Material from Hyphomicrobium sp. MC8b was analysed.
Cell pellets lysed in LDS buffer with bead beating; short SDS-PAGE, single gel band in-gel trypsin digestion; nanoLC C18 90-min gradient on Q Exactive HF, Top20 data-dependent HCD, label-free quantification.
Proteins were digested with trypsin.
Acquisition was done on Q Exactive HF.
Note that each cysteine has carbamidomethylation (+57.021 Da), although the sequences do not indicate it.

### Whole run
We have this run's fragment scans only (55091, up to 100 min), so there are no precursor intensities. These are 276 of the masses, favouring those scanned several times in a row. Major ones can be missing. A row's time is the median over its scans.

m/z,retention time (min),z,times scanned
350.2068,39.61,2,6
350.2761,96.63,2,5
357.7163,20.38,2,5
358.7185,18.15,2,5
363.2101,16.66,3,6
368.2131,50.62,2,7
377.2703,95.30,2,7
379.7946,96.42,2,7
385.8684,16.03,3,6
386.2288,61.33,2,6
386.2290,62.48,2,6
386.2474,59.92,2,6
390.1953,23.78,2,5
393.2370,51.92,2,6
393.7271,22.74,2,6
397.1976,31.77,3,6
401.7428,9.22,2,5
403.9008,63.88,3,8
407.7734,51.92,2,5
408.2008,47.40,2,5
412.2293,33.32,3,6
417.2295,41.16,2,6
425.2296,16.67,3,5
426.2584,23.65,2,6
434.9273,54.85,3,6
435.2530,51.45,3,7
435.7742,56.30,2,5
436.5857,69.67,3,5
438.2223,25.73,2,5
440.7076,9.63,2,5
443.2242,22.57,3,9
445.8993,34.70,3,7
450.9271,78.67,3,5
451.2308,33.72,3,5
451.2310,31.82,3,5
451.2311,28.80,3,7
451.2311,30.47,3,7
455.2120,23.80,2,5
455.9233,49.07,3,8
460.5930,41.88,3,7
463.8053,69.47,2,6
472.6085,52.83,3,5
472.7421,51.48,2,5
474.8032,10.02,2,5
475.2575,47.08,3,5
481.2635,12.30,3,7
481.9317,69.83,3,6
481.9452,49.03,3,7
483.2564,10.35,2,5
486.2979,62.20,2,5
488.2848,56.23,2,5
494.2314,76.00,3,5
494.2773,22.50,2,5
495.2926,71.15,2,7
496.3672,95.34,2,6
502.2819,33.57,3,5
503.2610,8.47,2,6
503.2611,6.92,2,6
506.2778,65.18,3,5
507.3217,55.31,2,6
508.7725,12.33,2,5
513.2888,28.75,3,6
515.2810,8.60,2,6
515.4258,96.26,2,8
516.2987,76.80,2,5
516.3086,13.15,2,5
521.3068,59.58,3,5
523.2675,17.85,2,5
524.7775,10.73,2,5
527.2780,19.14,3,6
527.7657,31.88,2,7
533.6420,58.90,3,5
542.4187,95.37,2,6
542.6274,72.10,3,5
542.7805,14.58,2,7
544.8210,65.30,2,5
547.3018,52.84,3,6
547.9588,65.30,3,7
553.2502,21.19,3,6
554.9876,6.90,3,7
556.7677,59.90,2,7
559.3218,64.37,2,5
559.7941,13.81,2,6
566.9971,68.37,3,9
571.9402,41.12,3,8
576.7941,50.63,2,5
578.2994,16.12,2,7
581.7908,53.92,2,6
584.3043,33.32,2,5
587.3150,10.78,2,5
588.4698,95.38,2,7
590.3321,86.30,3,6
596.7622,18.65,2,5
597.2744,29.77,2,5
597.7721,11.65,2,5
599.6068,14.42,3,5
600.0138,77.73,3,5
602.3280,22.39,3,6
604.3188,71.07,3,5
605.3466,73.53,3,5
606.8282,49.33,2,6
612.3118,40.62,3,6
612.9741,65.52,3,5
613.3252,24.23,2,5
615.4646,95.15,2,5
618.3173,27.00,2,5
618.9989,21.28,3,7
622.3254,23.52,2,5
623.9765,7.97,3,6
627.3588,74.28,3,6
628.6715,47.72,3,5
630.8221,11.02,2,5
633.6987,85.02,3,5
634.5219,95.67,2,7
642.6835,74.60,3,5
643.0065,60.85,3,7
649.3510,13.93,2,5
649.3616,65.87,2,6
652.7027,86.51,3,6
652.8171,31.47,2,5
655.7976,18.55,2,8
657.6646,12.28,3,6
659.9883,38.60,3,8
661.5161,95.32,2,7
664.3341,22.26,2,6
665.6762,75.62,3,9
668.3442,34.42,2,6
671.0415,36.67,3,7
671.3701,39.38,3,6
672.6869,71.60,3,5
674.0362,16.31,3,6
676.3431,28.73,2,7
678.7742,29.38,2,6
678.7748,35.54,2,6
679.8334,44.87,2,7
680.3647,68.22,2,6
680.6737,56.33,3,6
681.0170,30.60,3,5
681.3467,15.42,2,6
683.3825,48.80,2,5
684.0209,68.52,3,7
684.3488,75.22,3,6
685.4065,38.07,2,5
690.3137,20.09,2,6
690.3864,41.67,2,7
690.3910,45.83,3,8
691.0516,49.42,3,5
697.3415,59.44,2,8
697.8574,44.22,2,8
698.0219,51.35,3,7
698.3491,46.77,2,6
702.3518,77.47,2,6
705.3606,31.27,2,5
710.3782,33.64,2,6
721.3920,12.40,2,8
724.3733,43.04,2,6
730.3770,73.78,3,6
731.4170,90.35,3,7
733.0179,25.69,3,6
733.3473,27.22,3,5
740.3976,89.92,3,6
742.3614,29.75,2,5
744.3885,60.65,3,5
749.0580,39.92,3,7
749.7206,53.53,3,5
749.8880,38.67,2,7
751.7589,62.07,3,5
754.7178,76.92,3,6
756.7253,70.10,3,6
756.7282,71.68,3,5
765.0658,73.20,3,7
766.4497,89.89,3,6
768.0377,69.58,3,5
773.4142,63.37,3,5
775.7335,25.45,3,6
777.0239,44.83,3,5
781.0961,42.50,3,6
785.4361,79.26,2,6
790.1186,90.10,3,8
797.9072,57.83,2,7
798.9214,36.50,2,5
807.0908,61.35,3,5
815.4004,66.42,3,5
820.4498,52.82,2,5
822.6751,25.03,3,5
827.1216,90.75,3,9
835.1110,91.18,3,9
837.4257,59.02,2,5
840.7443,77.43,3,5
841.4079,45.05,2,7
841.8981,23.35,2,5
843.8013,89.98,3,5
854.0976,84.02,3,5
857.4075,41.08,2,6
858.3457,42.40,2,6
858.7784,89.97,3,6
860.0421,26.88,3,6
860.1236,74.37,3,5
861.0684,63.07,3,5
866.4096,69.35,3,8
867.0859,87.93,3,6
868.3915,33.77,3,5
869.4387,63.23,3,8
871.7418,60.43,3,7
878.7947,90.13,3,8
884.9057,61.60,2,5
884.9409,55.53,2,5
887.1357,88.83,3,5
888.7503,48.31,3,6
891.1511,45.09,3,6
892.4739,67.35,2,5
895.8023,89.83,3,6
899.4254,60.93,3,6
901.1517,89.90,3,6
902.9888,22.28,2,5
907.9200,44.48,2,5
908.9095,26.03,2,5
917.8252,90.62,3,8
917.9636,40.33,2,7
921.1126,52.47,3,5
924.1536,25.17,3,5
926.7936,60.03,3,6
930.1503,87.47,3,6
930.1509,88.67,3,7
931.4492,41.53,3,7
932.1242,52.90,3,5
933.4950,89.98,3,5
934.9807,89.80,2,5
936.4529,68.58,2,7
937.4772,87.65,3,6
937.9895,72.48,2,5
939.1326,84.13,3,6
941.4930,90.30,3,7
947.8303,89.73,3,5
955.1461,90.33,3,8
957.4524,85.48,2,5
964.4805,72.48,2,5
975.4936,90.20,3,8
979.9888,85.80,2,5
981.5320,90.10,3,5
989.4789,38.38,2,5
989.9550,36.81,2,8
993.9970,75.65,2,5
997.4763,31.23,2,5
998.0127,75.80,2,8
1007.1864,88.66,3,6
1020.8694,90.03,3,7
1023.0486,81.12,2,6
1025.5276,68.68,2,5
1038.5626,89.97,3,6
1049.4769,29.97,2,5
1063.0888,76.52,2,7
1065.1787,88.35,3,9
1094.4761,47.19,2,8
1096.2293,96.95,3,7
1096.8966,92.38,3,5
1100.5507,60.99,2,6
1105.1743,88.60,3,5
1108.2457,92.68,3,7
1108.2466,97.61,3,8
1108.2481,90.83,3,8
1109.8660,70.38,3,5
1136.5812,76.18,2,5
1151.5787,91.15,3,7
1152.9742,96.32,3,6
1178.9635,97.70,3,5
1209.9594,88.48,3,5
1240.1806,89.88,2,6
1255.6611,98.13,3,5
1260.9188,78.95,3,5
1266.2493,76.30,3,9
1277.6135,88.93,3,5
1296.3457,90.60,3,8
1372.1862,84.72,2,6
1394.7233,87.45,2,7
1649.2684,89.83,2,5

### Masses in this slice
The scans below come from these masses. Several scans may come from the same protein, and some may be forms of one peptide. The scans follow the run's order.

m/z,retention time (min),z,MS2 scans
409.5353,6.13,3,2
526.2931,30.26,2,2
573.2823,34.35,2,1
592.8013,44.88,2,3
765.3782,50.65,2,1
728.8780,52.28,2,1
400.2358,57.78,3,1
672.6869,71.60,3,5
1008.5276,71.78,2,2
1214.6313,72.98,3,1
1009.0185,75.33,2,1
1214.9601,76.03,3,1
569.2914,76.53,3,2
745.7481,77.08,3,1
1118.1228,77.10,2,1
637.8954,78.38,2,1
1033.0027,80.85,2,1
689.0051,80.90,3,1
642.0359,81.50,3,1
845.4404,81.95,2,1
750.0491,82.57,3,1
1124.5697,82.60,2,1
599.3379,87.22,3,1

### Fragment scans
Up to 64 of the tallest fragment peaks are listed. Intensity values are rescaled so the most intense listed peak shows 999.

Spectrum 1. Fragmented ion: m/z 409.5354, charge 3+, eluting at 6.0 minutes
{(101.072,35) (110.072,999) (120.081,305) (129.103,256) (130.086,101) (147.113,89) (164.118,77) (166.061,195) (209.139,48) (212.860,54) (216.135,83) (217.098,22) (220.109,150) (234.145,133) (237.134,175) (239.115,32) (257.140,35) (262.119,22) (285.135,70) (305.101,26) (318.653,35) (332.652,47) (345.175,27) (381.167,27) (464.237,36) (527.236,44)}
Possible sequences:
1. VHFNQHTESK - 0.90
Peak annotations: 101.07: Imm-Q | 110.07: Imm-H | 120.08: Imm-F | 129.10: y(1)-18 | 130.09: y(1)-17 | 147.11: y(1) | 209.14: a(2) | 216.14: y(2)-18 | 234.15: y(2) | 237.13: b(2) | 239.12: int(HT) | 257.14: int(HF-28) | 262.12: int(FN) | 285.14: int(HF) | 345.18: y(3)-18 | 464.24: y(4) | 527.24: int(HFNQ)

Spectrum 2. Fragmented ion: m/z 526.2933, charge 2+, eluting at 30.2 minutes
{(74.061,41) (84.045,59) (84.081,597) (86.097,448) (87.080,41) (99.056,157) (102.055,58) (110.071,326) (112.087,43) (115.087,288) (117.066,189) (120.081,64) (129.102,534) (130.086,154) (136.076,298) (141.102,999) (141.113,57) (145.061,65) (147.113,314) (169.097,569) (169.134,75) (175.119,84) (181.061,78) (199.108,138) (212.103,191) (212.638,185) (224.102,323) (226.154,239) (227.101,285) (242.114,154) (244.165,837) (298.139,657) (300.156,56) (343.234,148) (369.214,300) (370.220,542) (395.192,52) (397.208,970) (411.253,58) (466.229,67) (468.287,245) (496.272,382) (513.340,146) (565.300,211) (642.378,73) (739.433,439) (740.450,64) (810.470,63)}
Possible sequences:
1. GSPAPEAVVPK - 0.99
Peak annotations: 84.05: Imm-E-18 | 84.08: Imm-K-17 | 102.06: Imm-E | 117.07: a(2) | 129.10: y(1)-18 | 130.09: y(1)-17 | 145.06: b(2) | 147.11: y(1) | 224.10: b(3)-18 | 226.15: y(2)-18 | 242.11: b(3) | 244.17: y(2) | 298.14: int(APE) | 300.16: int(EAV) | 343.23: y(3) | 370.22: y(7)^2 | 395.19: int(PAPE) | 397.21: int(PEAV) | 466.23: int(PAPEA) | 496.27: int(PEAVV) | 513.34: y(5) | 565.30: int(PAPEAV) | 642.38: y(6) | 739.43: y(7) | 810.47: y(8)

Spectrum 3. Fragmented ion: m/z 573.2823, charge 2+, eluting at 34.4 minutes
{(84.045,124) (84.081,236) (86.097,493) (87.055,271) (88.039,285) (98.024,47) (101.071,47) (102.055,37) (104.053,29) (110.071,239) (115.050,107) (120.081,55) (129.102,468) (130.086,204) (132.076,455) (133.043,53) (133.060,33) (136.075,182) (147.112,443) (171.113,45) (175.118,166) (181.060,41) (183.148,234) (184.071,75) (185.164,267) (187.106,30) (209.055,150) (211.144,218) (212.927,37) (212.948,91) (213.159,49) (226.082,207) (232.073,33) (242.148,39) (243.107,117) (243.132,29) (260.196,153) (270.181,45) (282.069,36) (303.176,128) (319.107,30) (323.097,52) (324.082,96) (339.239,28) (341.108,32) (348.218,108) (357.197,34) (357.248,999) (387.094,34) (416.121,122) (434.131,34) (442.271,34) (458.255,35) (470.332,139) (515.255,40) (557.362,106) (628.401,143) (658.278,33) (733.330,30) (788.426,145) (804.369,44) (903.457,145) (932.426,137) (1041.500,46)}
Possible sequences:
1. NQDCASLPLK - 0.99
Peak annotations: 84.05: Imm-Q-17 | 84.08: Imm-K-17 | 86.10: Imm-L/I | 87.06: a(1) | 88.04: Imm-D | 101.07: Imm-Q | 129.10: y(1)-18 | 130.09: y(1)-17 | 133.04: Imm-C(cam) | 147.11: y(1) | 183.15: int(LP-28) | 211.14: int(LP) | 226.08: b(2)-17 | 232.07: int(CA) | 243.11: b(2) | 260.20: y(2) | 270.18: y(5)-18^2 | 319.11: int(CAS) | 339.24: y(3)-18 | 341.11: b(3)-17 | 357.25: y(3) | 434.13: int(DCAS) | 470.33: y(4) | 557.36: y(5) | 628.40: y(6) | 788.43: y(7) | 903.46: y(8)

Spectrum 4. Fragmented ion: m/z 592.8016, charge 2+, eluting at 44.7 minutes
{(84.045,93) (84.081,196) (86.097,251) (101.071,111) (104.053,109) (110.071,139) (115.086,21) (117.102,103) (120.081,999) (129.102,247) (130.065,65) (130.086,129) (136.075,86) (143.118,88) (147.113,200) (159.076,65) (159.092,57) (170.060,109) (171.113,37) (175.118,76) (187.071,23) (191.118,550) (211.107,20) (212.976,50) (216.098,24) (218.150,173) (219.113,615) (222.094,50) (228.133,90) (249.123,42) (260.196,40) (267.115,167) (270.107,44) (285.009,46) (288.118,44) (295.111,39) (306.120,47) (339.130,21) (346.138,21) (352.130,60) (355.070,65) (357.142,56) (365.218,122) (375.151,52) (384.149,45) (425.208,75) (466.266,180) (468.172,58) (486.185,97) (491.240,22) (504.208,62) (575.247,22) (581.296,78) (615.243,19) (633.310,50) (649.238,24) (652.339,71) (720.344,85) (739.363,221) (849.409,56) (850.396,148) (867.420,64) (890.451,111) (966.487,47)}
Possible sequences:
1. FAVQSADTFAK - 0.99
Peak annotations: 84.05: Imm-Q-17 | 84.08: Imm-K-17 | 101.07: Imm-Q | 120.08: Imm-F | 129.10: y(1)-18 | 130.09: y(1)-17 | 143.12: int(AV-28) | 147.11: y(1) | 159.08: int(SA) | 171.11: int(AV) | 187.07: int(AD) | 191.12: a(2) | 216.10: int(QS) | 218.15: y(2) | 219.11: b(2) | 228.13: int(VQ) | 249.12: int(TF) | 270.11: int(ADT-18) | 288.12: int(ADT) | 365.22: y(3) | 375.15: int(SADT) | 425.21: y(8)-18^2 | 466.27: y(4) | 581.30: y(5) | 739.36: y(7) | 849.41: y(8)-18 | 850.40: y(8)-17 | 867.42: y(8) | 966.49: y(9)

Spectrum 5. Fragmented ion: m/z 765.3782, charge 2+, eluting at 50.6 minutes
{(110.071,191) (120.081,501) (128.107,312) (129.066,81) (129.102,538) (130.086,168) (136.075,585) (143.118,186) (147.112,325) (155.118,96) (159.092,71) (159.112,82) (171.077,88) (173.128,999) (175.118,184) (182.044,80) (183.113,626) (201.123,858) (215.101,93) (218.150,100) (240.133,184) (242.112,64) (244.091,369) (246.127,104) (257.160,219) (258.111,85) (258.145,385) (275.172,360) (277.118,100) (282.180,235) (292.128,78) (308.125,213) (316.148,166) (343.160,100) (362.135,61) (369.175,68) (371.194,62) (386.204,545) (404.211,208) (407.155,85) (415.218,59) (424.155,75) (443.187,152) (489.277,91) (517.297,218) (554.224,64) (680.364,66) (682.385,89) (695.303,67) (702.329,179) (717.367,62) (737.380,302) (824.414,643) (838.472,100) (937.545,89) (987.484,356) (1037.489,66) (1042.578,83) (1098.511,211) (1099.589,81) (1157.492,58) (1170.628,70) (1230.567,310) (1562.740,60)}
Possible sequences:
1. VTVDQYSGYIEQK - 0.99
Peak annotations: 129.10: y(1)-18 | 130.09: y(1)-17 | 136.08: Imm-Y | 147.11: y(1) | 173.13: a(2) | 183.11: b(2)-18 | 201.12: b(2) | 215.10: int(VD) | 244.09: int(DQ) | 257.16: y(2)-18 | 258.15: y(2)-17 | 275.17: y(2) | 282.18: b(3)-18 | 292.13: int(QY) | 308.13: int(YSG) | 316.15: int(TVD) | 343.16: int(VDQ) | 371.19: int(IEQ) | 386.20: y(3)-18 | 404.21: y(3) | 407.16: int(DQY) | 415.22: b(4) | 517.30: y(4) | 680.36: y(5) | 737.38: y(6) | 824.41: y(7) | 987.48: y(8) | 1098.51: y(9)-17 | 1230.57: y(10)

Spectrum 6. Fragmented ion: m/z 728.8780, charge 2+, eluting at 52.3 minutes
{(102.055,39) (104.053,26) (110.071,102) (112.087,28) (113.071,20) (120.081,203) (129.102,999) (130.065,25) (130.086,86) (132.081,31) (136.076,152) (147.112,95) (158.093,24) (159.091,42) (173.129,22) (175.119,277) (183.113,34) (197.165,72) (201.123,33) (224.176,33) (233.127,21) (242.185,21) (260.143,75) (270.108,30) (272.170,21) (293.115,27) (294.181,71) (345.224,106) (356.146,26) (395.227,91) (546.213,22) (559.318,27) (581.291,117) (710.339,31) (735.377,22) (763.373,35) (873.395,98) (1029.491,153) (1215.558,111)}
Possible sequences:
1. KLWGVYEGETFK - 0.99
Peak annotations: 102.06: Imm-E | 120.08: Imm-F | 129.10: y(1)-18 | 130.09: y(1)-17 | 136.08: Imm-Y | 147.11: y(1) | 159.09: Imm-W | 224.18: b(2)-18 | 242.19: b(2) | 294.18: y(2) | 395.23: y(3) | 581.29: y(5) | 710.34: y(6) | 873.40: y(7) | 1029.49: y(9) | 1215.56: y(10)

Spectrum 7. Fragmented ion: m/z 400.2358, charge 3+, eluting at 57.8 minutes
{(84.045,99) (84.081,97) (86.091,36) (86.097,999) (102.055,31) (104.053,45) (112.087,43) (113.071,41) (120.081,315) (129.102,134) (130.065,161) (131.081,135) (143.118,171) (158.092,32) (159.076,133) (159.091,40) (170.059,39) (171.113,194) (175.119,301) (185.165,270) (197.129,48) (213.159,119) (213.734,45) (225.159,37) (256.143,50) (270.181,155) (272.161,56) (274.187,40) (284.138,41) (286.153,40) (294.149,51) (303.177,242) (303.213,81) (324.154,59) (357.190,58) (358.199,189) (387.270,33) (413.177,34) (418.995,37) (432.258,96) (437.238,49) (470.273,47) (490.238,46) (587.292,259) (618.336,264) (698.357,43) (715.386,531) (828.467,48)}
Possible sequences:
1. TGLVLPWERK - 0.99
Peak annotations: 84.05: Imm-E-18 | 84.08: Imm-K-17 | 86.10: Imm-L/I | 102.06: Imm-E | 112.09: Imm-R-17 | 129.10: y(1)-18 | 131.08: a(2) | 143.12: int(GL-28) | 159.08: b(2) | 159.09: Imm-W | 171.11: int(GL) | 185.17: int(LV-28) | 213.16: int(LV) | 256.14: int(PW-28) | 270.18: int(GLV) | 272.16: b(3) | 284.14: int(PW) | 286.15: int(ER) | 303.21: y(2) | 358.20: y(5)^2 | 432.26: y(3) | 618.34: y(4) | 698.36: y(5)-17 | 715.39: y(5) | 828.47: y(6)

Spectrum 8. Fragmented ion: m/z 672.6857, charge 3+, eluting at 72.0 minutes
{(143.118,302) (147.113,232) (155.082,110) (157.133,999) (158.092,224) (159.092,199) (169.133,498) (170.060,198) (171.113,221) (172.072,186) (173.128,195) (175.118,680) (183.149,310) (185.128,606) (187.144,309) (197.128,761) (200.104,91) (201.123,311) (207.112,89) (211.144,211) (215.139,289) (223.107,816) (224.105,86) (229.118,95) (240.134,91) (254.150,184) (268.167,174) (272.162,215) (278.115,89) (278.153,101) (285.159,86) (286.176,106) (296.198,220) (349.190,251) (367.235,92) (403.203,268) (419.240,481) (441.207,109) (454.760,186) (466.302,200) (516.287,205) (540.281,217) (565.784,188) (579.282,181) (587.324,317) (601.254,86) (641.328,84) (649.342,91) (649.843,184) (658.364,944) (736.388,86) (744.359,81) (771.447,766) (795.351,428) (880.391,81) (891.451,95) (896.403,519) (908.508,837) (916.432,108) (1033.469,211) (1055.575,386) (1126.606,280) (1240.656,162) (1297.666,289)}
Possible sequences:
1. ALSYNGLGNAFHLAAINGGR - 0.99
Peak annotations: 143.12: int(GL-28) | 157.13: a(2) | 158.09: y(1)-17 | 171.11: int(GL) | 172.07: int(NG) | 173.13: int(LS-28) | 175.12: y(1) | 185.13: b(2) | 201.12: int(LS) | 254.15: b(3)-18 | 272.16: b(3) | 278.12: int(YN) | 403.20: y(4) | 454.76: y(9)^2 | 516.29: y(5) | 587.32: y(6) | 641.33: y(7)-17 | 649.34: y(13)^2 | 658.36: y(7) | 771.45: y(8) | 908.51: y(9) | 1055.58: y(10) | 1126.61: y(11) | 1240.66: y(12) | 1297.67: y(13)

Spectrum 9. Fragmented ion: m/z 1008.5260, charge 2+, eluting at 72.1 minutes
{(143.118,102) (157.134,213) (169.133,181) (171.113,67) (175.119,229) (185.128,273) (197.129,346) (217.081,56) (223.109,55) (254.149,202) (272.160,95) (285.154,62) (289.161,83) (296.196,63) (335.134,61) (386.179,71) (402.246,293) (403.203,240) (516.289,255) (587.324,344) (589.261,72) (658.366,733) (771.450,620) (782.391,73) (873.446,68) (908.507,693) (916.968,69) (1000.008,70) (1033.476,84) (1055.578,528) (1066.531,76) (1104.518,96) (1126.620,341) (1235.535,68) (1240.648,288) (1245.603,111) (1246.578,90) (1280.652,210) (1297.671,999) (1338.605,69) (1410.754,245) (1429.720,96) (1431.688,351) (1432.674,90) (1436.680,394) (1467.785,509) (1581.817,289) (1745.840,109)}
Same neutral mass as scan 8, in a different charge state and at about the same time. The peaks in common include that scan's y(6), y(7), y(8), y(9), y(10), y(11), y(12) and y(13).
Possible sequences:
1. ALSYNGLGNAFHLAAINGGR - 0.99
Peak annotations: 143.12: int(GL-28) | 157.13: a(2) | 171.11: int(GL) | 175.12: y(1) | 185.13: b(2) | 254.15: b(3)-18 | 272.16: b(3) | 285.15: int(NGL) | 289.16: y(3) | 335.13: int(YNG) | 386.18: y(4)-17 | 403.20: y(4) | 516.29: y(5) | 587.32: y(6) | 589.26: b(6)-17 | 658.37: y(7) | 771.45: y(8) | 908.51: y(9) | 1000.01: precursor-17^2 | 1055.58: y(10) | 1126.62: y(11) | 1240.65: y(12) | 1245.60: b(12) | 1280.65: y(13)-17 | 1297.67: y(13) | 1410.75: y(14) | 1429.72: b(14) | 1467.79: y(15) | 1581.82: y(16)

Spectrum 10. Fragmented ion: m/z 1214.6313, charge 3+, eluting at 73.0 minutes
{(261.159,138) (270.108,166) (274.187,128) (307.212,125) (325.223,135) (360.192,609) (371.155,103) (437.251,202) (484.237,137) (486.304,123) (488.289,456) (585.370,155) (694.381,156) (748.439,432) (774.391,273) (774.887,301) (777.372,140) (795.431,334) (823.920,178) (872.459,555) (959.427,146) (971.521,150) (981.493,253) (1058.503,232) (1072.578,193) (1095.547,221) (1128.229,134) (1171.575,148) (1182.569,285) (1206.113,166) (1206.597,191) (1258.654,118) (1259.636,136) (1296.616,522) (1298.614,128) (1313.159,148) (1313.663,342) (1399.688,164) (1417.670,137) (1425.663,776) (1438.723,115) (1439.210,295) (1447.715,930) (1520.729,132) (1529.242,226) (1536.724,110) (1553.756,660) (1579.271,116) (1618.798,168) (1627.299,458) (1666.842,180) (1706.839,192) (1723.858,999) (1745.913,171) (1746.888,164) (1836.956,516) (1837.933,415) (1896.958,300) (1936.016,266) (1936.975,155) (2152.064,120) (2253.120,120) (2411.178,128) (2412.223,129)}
Possible sequences:
1. FLKPVYPGDTLASTSEVIGLKENSNGETGTVYVR - 0.99
Peak annotations: 261.16: b(2) | 270.11: int(PGD) | 274.19: y(2) | 325.22: int(KPV) | 360.19: int(PVY) | 371.16: int(PGDT) | 437.25: y(3) | 484.24: int(PGDTL) | 486.30: b(4) | 585.37: b(5) | 694.38: y(6) | 748.44: b(6) | 777.37: y(14)^2 | 795.43: y(7) | 981.49: y(9) | 1095.55: y(10) | 1182.57: y(11) | 1206.11: y(23)^2 | 1296.62: y(12) | 1313.16: y(25)^2 | 1313.66: y(25)^2 isotope | 1425.66: y(13) | 1438.72: y(28)-18^2 | 1439.21: y(28)-17^2 | 1447.72: y(28)^2 | 1520.73: y(29)-17^2 | 1529.24: y(29)^2 | 1536.72: y(14)-17 | 1553.76: y(14) | 1618.80: y(31)-17^2 | 1627.30: y(31)^2 | 1666.84: y(15) | 1706.84: b(16) | 1723.86: y(16) | 1836.96: y(17) | 1936.02: y(18) | 2152.06: y(20) | 2253.12: y(21) | 2411.18: y(23)

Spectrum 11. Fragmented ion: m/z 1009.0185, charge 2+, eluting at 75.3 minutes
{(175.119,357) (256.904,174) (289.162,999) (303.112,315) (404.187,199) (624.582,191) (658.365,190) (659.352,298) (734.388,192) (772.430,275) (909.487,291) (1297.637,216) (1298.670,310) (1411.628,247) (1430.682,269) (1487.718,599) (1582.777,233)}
Compared with scan 9, this peptide measures about 0.99 Da heavier. Shared peaks include scan 9's y(1) and y(3). Moved by the same mass: scan 9's y(4) to 404.19, y(7) to 659.35, y(8) to 772.43, y(9) to 909.49, y(13) to 1298.67.
Possible sequences:
1. ALSYNGLGNAFHLAAIN(deam)GGR - 0.90
Peak annotations: 175.12: y(1) | 289.16: y(3) | 404.19: y(4) | 659.35: y(7) | 772.43: y(8) | 909.49: y(9) | 1298.67: y(13)

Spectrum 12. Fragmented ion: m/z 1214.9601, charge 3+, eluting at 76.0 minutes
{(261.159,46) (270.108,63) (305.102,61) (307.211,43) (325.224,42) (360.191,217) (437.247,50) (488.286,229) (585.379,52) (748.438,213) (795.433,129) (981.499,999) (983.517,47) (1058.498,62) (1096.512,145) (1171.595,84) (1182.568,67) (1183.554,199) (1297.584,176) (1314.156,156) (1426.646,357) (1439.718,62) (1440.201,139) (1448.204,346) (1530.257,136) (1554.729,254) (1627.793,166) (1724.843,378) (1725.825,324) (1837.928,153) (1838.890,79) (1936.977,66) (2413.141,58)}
Relative to scan 10, the neutral mass is about 0.99 Da heavier. Recurring here: scan 10's b(2), b(5), b(6), y(3), y(7) and y(9). Moved by the same mass: that scan's y(10) to 1096.51, y(11) to 1183.55, y(12) to 1297.58, y(13) to 1426.65, y(14) to 1554.73.
Possible sequences:
1. FLKPVYPGDTLASTSEVIGLKENSN(deam)GETGTVYVR - 0.90
Peak annotations: 261.16: b(2) | 270.11: int(PGD) | 325.22: int(KPV) | 360.19: int(PVY) | 437.25: y(3) | 488.29: int(KPVY) | 585.38: b(5) | 748.44: b(6) | 795.43: y(7) | 981.50: y(9) | 1096.51: y(10) | 1183.55: y(11) | 1297.58: y(12) | 1426.65: y(13) | 1439.72: y(28)-17^2 | 1448.20: y(28)^2 | 1554.73: y(14) | 1627.79: y(31)^2 | 1724.84: y(16) | 1837.93: y(17) | 1936.98: y(18)

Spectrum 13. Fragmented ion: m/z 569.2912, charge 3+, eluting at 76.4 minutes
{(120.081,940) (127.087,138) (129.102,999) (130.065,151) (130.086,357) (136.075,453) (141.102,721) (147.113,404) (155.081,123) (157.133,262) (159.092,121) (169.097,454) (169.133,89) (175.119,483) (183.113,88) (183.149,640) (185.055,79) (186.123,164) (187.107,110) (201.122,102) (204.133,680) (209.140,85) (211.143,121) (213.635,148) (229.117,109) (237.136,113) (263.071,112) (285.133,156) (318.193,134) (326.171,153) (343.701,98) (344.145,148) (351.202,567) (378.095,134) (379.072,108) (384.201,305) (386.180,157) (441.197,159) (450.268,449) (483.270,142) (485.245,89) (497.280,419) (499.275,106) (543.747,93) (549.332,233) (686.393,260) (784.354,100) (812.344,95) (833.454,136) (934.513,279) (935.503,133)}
Possible sequences:
1. APLDDM(ox)LTFHVVFGK - 0.99
Peak annotations: 120.08: Imm-F | 129.10: y(1)-18 | 130.09: y(1)-17 | 141.10: a(2) | 147.11: y(1) | 169.10: b(2) | 183.15: int(PL-28) | 186.12: y(2)-18 | 187.11: y(2)-17 | 201.12: int(LD-28) | 204.13: y(2) | 209.14: int(HV-28) | 211.14: int(PL) | 229.12: int(LD) | 237.14: int(HV) | 263.07: int(DM(ox)) | 285.13: int(FH) | 326.17: int(PLD) | 343.70: y(6)^2 | 344.15: int(LDD) | 351.20: y(3) | 378.10: int(DDM(ox)) | 384.20: int(FHV) | 386.18: int(TFH) | 441.20: int(PLDD) | 450.27: y(4) | 483.27: int(FHVV) | 485.25: int(TFHV) | 549.33: y(5) | 686.39: y(6) | 833.45: y(7) | 934.51: y(8)

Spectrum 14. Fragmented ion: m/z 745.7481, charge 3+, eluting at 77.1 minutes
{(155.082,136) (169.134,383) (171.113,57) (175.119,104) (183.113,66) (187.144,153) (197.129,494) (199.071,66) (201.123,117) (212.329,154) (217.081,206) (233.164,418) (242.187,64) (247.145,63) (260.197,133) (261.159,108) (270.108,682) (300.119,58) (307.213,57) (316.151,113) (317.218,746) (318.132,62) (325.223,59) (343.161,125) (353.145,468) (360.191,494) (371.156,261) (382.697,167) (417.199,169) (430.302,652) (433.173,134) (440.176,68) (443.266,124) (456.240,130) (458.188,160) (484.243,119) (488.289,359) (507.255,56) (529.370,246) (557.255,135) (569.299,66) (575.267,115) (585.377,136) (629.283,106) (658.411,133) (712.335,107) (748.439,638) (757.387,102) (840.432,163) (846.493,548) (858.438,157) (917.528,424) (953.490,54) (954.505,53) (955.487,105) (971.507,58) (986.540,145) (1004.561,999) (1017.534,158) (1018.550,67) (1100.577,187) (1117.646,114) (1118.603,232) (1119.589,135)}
Compared with scan 10, the neutral mass is about 1406.65 Da lighter. Shared peaks include scan 10's b(2), b(5) and b(6). Moved by the same mass: scan 10's y(15) to 260.20 (y(2) here), y(16) to 317.22 (y(3) here), y(17) to 430.30 (y(4) here), y(18) to 529.37 (y(5) here).
Possible sequences:
1. FLKPVYPGDTLASTSEVIGLK - 0.95
Peak annotations: 155.08: int(PG) | 169.13: int(PV-28) | 171.11: int(IG) | 197.13: int(PV) | 199.07: int(DT-18) | 217.08: int(DT) | 233.16: a(2) | 242.19: y(2)-18 | 260.20: y(2) | 261.16: b(2) | 270.11: int(PGD) | 300.12: int(TSE-18) | 316.15: int(SEV) | 317.22: y(3) | 318.13: int(TSE) | 325.22: int(KPV) | 360.19: int(PVY) | 371.16: int(PGDT) | 417.20: int(TSEV) | 430.30: y(4) | 433.17: int(YPGD) | 484.24: int(PGDTL) | 488.29: int(KPVY) | 529.37: y(5) | 585.38: b(5) | 658.41: y(6) | 748.44: b(6) | 846.49: y(8) | 1004.56: y(10) | 1017.53: b(9) | 1100.58: b(10)-18 | 1117.65: y(11)

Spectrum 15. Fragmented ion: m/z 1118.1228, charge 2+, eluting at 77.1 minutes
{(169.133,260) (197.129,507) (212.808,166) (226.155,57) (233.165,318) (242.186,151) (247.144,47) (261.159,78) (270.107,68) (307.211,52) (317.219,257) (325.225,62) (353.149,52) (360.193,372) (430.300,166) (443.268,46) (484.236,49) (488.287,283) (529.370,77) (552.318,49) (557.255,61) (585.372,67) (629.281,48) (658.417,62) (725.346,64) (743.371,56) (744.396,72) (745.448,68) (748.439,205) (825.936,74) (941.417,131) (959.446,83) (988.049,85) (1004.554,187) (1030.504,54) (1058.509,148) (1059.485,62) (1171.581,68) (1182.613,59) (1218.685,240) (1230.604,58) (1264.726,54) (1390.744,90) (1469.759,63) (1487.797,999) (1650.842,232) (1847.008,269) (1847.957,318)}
Same neutral mass as scan 14, in a different charge state and at about the same time. The peaks in common include scan 14's b(2), b(5), b(6), y(3), y(4), y(5), y(6) and y(10).
Possible sequences:
1. FLKPVYPGDTLASTSEVIGLK - 0.99
Peak annotations: 169.13: int(PV-28) | 197.13: int(PV) | 226.16: int(KP) | 233.17: a(2) | 242.19: y(2)-18 | 261.16: b(2) | 270.11: int(PGD) | 317.22: y(3) | 325.23: int(KPV) | 360.19: int(PVY) | 430.30: y(4) | 488.29: int(KPVY) | 529.37: y(5) | 585.37: b(5) | 658.42: y(6) | 744.40: y(15)^2 | 745.45: y(7) | 748.44: b(6) | 825.94: y(16)^2 | 988.05: y(19)^2 | 1004.55: y(10) | 1218.69: y(12) | 1390.74: y(14) | 1469.76: y(15)-18 | 1487.80: y(15) | 1650.84: y(16) | 1847.01: y(18)

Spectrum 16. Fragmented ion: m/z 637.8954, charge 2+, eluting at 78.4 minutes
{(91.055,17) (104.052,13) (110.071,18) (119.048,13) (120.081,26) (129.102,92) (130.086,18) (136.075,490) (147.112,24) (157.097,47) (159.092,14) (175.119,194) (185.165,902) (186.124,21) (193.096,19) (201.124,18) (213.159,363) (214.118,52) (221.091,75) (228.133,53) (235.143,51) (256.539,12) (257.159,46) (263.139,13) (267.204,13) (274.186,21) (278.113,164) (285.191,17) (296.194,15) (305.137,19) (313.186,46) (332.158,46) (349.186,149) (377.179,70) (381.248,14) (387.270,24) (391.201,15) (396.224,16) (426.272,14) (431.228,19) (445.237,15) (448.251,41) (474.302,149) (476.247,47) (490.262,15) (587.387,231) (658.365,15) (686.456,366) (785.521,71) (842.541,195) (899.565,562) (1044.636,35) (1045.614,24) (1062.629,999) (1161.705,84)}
Possible sequences:
1. IVYGGVVISLVR - 0.99
Peak annotations: 129.10: int(GV-28) | 136.08: Imm-Y | 157.10: int(GV) | 175.12: y(1) | 185.17: a(2) | 193.10: int(YG-28) | 201.12: int(IS) | 213.16: b(2) | 214.12: int(GGV) | 221.09: int(YG) | 235.14: int(VY-28) | 257.16: y(2)-17 | 263.14: int(VY) | 274.19: y(2) | 278.11: int(YGG) | 313.19: int(GGVV) | 377.18: int(VYGG) | 387.27: y(3) | 474.30: y(4) | 490.26: b(5) | 587.39: y(5) | 686.46: y(6) | 785.52: y(7) | 842.54: y(8) | 899.57: y(9) | 1062.63: y(10) | 1161.71: y(11)

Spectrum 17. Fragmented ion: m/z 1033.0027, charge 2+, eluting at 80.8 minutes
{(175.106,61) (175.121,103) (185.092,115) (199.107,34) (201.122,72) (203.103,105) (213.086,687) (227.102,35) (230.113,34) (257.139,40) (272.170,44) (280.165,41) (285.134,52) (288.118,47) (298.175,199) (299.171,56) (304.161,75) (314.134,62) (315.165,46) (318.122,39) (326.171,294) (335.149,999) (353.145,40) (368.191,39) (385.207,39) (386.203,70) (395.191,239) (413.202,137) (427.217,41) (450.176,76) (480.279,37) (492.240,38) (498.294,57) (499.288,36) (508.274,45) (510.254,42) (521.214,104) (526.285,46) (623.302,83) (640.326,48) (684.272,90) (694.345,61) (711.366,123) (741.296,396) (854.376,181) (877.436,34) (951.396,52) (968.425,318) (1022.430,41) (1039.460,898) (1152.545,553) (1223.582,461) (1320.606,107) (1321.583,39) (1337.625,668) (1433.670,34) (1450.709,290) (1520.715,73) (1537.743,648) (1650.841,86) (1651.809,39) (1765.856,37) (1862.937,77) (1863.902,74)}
Possible sequences:
1. TTPDISLNAIANLGYADCR - 0.99
Peak annotations: 175.11: a(2) | 175.12: y(1) | 185.09: b(2)-18 | 199.11: int(TP) | 201.12: int(IS) | 203.10: b(2) | 213.09: int(PD) | 299.17: int(LNA) | 314.13: int(TPD) | 315.17: int(SLN) | 318.12: y(2)-17 | 326.17: int(PDI) | 335.15: y(2) | 386.20: int(SLNA) | 413.20: int(PDIS) | 427.22: int(TPDI) | 450.18: y(3) | 510.25: b(5)-18 | 521.21: y(4) | 526.29: int(PDISL) | 640.33: int(PDISLN) | 684.27: y(5) | 741.30: y(6) | 854.38: y(7) | 951.40: y(8)-17 | 968.43: y(8) | 1022.43: y(9)-17 | 1039.46: y(9) | 1152.55: y(10) | 1223.58: y(11) | 1320.61: y(12)-17 | 1337.63: y(12) | 1433.67: y(13)-17 | 1450.71: y(13) | 1520.72: y(14)-17 | 1537.74: y(14) | 1765.86: y(16)

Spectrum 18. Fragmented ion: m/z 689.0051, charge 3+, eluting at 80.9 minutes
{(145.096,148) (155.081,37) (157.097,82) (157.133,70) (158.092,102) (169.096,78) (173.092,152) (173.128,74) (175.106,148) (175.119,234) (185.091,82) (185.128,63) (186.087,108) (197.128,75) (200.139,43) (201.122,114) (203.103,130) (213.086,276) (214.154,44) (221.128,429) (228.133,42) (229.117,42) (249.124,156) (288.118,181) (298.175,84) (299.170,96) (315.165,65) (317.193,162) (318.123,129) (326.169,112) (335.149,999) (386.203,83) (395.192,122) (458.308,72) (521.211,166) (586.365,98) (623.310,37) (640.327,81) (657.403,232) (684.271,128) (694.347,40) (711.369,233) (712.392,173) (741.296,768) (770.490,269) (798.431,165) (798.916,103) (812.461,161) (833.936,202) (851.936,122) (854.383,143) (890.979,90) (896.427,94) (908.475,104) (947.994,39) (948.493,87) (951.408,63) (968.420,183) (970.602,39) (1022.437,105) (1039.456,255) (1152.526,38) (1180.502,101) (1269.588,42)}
The same neutral mass as scan 17, at another charge and at about the same time. Shared peaks include that scan's y(2), y(4), y(5), y(6), y(7), y(8), y(9) and y(10).
Possible sequences:
1. TTPDISLNAIANLGYADCR - 0.99
Peak annotations: 157.13: int(AI-28) | 158.09: y(1)-17 | 173.13: int(IS-28) | 175.11: a(2) | 175.12: y(1) | 185.09: b(2)-18 | 185.13: int(AI) | 186.09: int(NA) | 200.14: int(LN-28) | 201.12: int(IS) | 203.10: b(2) | 213.09: int(PD) | 228.13: int(LN) | 229.12: int(DI) | 299.17: int(LNA) | 315.17: int(SLN) | 318.12: y(2)-17 | 326.17: int(PDI) | 335.15: y(2) | 386.20: int(SLNA) | 521.21: y(4) | 640.33: int(PDISLN) | 684.27: y(5) | 741.30: y(6) | 854.38: y(7) | 896.43: b(9)-17 | 951.41: y(8)-17 | 968.42: y(8) | 1022.44: y(9)-17 | 1039.46: y(9) | 1152.53: y(10)

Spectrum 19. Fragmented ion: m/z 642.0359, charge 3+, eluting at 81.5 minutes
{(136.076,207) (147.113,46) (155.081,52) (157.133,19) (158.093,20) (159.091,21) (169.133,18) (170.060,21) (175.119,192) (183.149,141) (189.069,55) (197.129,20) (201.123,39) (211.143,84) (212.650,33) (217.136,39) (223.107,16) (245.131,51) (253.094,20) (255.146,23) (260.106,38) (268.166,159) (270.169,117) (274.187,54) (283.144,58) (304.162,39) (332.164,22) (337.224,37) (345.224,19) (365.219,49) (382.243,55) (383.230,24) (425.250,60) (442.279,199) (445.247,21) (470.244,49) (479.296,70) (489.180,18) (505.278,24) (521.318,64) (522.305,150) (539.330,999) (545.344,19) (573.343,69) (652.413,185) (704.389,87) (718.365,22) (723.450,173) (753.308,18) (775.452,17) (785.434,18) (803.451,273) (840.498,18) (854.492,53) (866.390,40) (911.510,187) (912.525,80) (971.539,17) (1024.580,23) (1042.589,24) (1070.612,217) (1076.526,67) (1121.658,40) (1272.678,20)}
Possible sequences:
1. KSLMIMVPLGMAIPPGLR - 0.99
Peak annotations: 155.08: int(PG) | 158.09: y(1)-17 | 169.13: int(VP-28) | 175.12: y(1) | 183.15: int(PL-28) | 189.07: int(GM) | 197.13: int(VP) | 201.12: int(SL) | 211.14: int(PL) | 217.14: int(LM-28) | 245.13: int(LM) | 260.11: int(GMA) | 268.17: int(PLG) | 270.17: y(5)^2 | 332.16: int(SLM) | 345.22: y(3) | 365.22: int(IPPG) | 425.25: y(4)-17 | 442.28: y(4) | 445.25: int(SLMI) | 470.24: int(PLGMA) | 522.31: y(5)-17 | 539.33: y(5) | 545.34: a(5) | 573.34: b(5) | 652.41: y(6) | 704.39: b(6) | 723.45: y(7) | 775.45: a(7) | 785.43: b(7)-18 | 803.45: b(7) | 854.49: y(8) | 911.51: y(9) | 1070.61: b(10) | 1121.66: y(11) | 1272.68: b(12)

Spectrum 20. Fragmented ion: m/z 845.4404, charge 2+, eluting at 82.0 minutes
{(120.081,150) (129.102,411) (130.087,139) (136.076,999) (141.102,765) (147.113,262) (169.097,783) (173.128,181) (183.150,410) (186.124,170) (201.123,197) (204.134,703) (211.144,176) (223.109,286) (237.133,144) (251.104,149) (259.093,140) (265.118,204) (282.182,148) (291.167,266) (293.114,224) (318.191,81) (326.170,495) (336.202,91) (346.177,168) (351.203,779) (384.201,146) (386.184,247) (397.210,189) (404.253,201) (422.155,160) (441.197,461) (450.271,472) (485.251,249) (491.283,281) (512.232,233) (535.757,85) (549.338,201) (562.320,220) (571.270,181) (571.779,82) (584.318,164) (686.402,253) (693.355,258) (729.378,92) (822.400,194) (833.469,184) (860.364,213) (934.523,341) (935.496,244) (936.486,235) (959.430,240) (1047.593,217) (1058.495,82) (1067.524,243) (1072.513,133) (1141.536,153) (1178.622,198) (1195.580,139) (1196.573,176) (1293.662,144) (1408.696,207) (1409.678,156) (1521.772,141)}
Against scan 13, the neutral mass is about 15.99 Da lighter. Recurring here: that scan's y(1), y(2), y(3), y(4), y(5), y(6), y(7) and y(8).
Possible sequences:
1. APLDDMLTFHVVFGK - 0.99
Peak annotations: 120.08: Imm-F | 129.10: y(1)-18 | 130.09: y(1)-17 | 141.10: a(2) | 147.11: y(1) | 169.10: b(2) | 183.15: int(PL-28) | 186.12: y(2)-18 | 204.13: y(2) | 211.14: int(PL) | 237.13: int(HV) | 282.18: b(3) | 326.17: int(PLD) | 336.20: int(HVV) | 346.18: int(MLT) | 351.20: y(3) | 384.20: int(FHV) | 386.18: int(TFH) | 397.21: b(4) | 441.20: int(PLDD) | 450.27: y(4) | 485.25: int(TFHV) | 512.23: b(5) | 549.34: y(5) | 571.27: b(10)^2 | 686.40: y(6) | 833.47: y(7) | 934.52: y(8) | 1047.59: y(9) | 1141.54: b(10) | 1178.62: y(10) | 1293.66: y(11) | 1408.70: y(12) | 1521.77: y(13)
Likely co-fragmented peptide: ISYEEMLEMASLGSK, charge 2, m/z 844.40; its peaks: 201.12: b(2) | 291.17: y(3) | 404.25: y(4) | 491.28: y(5) | 562.32: y(6) | 822.40: y(8)

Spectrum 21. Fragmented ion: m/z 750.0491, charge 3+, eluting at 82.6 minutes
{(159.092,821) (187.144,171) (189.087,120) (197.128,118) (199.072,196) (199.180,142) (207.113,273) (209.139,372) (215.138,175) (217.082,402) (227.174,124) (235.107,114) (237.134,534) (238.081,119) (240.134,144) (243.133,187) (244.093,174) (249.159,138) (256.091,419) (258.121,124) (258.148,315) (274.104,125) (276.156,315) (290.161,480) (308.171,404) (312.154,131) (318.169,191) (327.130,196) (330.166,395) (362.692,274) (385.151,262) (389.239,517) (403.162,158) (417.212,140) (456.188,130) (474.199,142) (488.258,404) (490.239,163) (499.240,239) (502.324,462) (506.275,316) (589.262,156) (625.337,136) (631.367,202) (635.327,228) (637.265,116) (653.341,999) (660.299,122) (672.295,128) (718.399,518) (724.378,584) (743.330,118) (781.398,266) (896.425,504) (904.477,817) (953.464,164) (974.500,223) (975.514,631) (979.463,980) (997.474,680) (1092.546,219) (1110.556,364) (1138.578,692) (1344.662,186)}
Possible sequences:
1. HVAPTFAGDTIYAWSEIIEK - 0.65
2. HVAPTFAGDTIYAWSEILEK - 0.30
Peak annotations (best match): 159.09: Imm-W | 187.14: int(TI-28) | 189.09: int(DT-28) | 197.13: int(TI-18) | 199.07: int(DT-18) | 199.18: int(II-28) | 207.11: int(YA-28) | 209.14: a(2) | 215.14: int(TI) | 217.08: int(DT) | 227.17: int(II) | 235.11: int(YA) | 237.13: b(2) | 243.13: int(EI) | 244.09: int(AGD) | 256.09: int(GDT-18) | 258.12: int(AW) | 258.15: y(2)-18 | 274.10: int(GDT) | 276.16: y(2) | 290.16: b(3)-18 | 308.17: b(3) | 312.15: int(DTI-18) | 318.17: b(6)-18^2 | 330.17: int(DTI) | 362.69: b(7)^2 | 385.15: int(WSE-18) | 389.24: y(3) | 403.16: int(WSE) | 417.21: int(APTF) | 474.20: int(AWSE) | 488.26: y(8)^2 | 490.24: b(10)-18^2 | 499.24: b(10)^2 | 502.32: y(4) | 506.28: b(5) | 589.26: int(PTFAGD) | 631.37: y(5) | 635.33: b(6)-18 | 653.34: b(6) | 718.40: y(6) | 724.38: b(7) | 781.40: b(8) | 896.43: b(9) | 904.48: y(7) | 975.51: y(8) | 979.46: b(10)-18 | 997.47: b(10) | 1092.55: b(11)-18 | 1110.56: b(11) | 1138.58: y(9) | 1344.66: b(13)

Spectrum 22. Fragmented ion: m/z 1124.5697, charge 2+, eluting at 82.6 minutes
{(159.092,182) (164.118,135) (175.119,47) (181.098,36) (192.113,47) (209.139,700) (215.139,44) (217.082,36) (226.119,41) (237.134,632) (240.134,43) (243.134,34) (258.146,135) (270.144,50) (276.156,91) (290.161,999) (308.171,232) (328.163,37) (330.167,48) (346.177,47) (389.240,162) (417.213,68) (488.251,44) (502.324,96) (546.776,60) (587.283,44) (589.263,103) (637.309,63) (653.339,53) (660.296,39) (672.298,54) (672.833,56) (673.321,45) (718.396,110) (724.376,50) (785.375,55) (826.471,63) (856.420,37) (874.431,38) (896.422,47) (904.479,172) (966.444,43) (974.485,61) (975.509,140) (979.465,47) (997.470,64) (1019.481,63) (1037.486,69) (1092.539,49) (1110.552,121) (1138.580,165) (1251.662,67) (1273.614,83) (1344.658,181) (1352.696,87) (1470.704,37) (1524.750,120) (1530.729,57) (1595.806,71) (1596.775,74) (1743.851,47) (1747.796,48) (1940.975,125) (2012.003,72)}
Possible sequences:
1. HVAPTFAGDTIYAWSEIIEK - 0.65
2. HVAPTFAGDTIYAWSEILEK - 0.30
Peak annotations (best match): 159.09: Imm-W | 209.14: a(2) | 215.14: int(TI) | 217.08: int(DT) | 237.13: b(2) | 243.13: int(EI) | 258.15: y(2)-18 | 270.14: int(APT) | 276.16: y(2) | 290.16: b(3)-18 | 308.17: b(3) | 328.16: int(PTF-18) | 330.17: int(DTI) | 346.18: int(PTF) | 389.24: y(3) | 417.21: int(APTF) | 502.32: y(4) | 546.78: b(11)-18^2 | 589.26: int(PTFAGD) | 637.31: b(12)^2 | 653.34: b(6) | 672.83: b(13)^2 | 718.40: y(6) | 724.38: b(7) | 896.42: b(9) | 904.48: y(7) | 975.51: y(8) | 979.47: b(10)-18 | 997.47: b(10) | 1092.54: b(11)-18 | 1110.55: b(11) | 1138.58: y(9) | 1251.66: y(10) | 1273.61: b(12) | 1344.66: b(13) | 1352.70: y(11) | 1524.75: y(13) | 1530.73: b(14) | 1595.81: y(14) | 1940.98: y(17) | 2012.00: y(18)

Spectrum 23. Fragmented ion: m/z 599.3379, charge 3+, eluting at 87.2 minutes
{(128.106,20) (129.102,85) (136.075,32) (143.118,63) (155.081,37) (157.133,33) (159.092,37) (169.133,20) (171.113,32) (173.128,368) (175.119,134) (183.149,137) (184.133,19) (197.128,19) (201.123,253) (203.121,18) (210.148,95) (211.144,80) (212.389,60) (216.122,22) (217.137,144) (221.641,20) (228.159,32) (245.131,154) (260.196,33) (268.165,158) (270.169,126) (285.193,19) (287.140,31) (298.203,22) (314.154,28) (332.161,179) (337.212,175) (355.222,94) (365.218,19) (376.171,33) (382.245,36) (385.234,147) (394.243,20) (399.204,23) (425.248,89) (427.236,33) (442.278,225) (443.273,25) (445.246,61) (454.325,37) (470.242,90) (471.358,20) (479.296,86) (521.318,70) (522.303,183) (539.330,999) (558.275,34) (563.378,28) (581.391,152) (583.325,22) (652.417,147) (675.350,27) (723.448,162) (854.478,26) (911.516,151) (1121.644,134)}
Relative to scan 19, this peptide measures about 128.09 Da lighter. Shared peaks include that scan's y(4), y(5), y(5)^2, y(6), y(7), y(8), y(9) and y(11). Moved by the same mass: that scan's b(5) to 445.25 (b(4) here), b(7) to 675.35 (b(6) here).
Possible sequences:
1. SLMIMVPLGMAIPPGLR - 0.99
Peak annotations: 143.12: int(LG-28) | 155.08: int(PG) | 169.13: int(VP-28) | 171.11: int(LG) | 173.13: a(2) | 175.12: y(1) | 183.15: int(PL-28) | 197.13: int(VP) | 201.12: b(2) | 211.14: int(PL) | 217.14: int(LM-28) | 221.64: y(4)^2 | 245.13: int(LM) | 268.17: int(PLG) | 270.17: y(5)^2 | 314.15: b(3)-18 | 332.16: b(3) | 365.22: int(IPPG) | 376.17: int(MIM) | 399.20: int(PLGM) | 425.25: y(4)-17 | 427.24: b(4)-18 | 442.28: y(4) | 445.25: b(4) | 470.24: int(PLGMA) | 522.30: y(5)-17 | 539.33: y(5) | 558.28: b(5)-18 | 583.33: int(PLGMAI) | 652.42: y(6) | 675.35: b(6) | 723.45: y(7) | 854.48: y(8) | 911.52: y(9) | 1121.64: y(11)

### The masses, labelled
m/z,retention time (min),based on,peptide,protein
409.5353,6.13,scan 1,VHFNQHTESK,MaoC domain-containing protein dehydratase (N0BBF7)
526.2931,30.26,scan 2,GSPAPEAVVPK,MaoC domain-containing protein dehydratase (N0BBF7)
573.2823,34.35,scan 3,NQDCASLPLK,a variant or close relative of MaoC domain-containing protein dehydratase (N0BBF7)
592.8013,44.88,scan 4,FAVQSADTFAK,MaoC domain-containing protein dehydratase (N0BBF7)
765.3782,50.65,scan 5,VTVDQYSGYIEQK,SH3-like domain-containing protein (A0A1I7NTL8)
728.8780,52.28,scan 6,KLWGVYEGETFK,SH3-like domain-containing protein (A0A1I7NTL8)
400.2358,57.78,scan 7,TGLVLPWERK,SH3-like domain-containing protein (A0A1I7NTL8)
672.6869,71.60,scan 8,ALSYNGLGNAFHLAAINGGR,MaoC domain-containing protein dehydratase (N0BBF7)
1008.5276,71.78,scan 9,ALSYNGLGNAFHLAAINGGR,MaoC domain-containing protein dehydratase (N0BBF7)
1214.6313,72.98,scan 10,FLKPVYPGDTLASTSEVIGLKENSNGETGTVYVR,MaoC domain-containing protein dehydratase (N0BBF7)
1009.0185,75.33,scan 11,ALSYNGLGNAFHLAAIN(deam)GGR,MaoC domain-containing protein dehydratase (N0BBF7)
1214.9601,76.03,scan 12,FLKPVYPGDTLASTSEVIGLKENSN(deam)GETGTVYVR,MaoC domain-containing protein dehydratase (N0BBF7)
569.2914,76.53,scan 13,APLDDM(ox)LTFHVVFGK,a variant or close relative of MaoC domain-containing protein dehydratase (N0BBF7)
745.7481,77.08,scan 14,FLKPVYPGDTLASTSEVIGLK,MaoC domain-containing protein dehydratase (N0BBF7)
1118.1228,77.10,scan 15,FLKPVYPGDTLASTSEVIGLK,MaoC domain-containing protein dehydratase (N0BBF7)
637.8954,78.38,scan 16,IVYGGVVISLVR,MaoC domain-containing protein dehydratase (N0BBF7)
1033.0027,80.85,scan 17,TTPDISLNAIANLGYADCR,MaoC domain-containing protein dehydratase (N0BBF7)
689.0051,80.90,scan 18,TTPDISLNAIANLGYADCR,MaoC domain-containing protein dehydratase (N0BBF7)
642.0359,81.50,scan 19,KSLMIMVPLGMAIPPGLR,Invasion associated locus B family protein (N0B2G8)
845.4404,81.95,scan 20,APLDDMLTFHVVFGK,a variant or close relative of MaoC domain-containing protein dehydratase (N0BBF7)
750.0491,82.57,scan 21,HVAPTFAGDTIYAWSEIIEK (I or L uncertain),MaoC domain-containing protein dehydratase (N0BBF7)
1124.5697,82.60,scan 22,HVAPTFAGDTIYAWSEIIEK (I or L uncertain),MaoC domain-containing protein dehydratase (N0BBF7)
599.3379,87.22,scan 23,SLMIMVPLGMAIPPGLR,Invasion associated locus B family protein (N0B2G8)

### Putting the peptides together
- Scans 1, 2, 3, 4, 8, 9, 10, 11, 12, 13, 14, 15, 16, 17, 18, 20, 21 and 22: 11 peptides of MaoC domain-containing protein dehydratase (HYPDE_39543, N0BBF7, Hyphomicrobium denitrificans) or of its close relatives.
- Scans 5, 6 and 7: 3 peptides of SH3-like domain-containing protein (SAMN04488557_3436, A0A1I7NTL8, Hyphomicrobium facile). These scans cover residues 148-157 and 199-223 of its 223 residues.
- Scans 19 and 23: 2 peptides of Invasion associated locus B family protein (HYPDE_30173, N0B2G8, Hyphomicrobium denitrificans). These scans cover residues 125-142 of its 292 residues.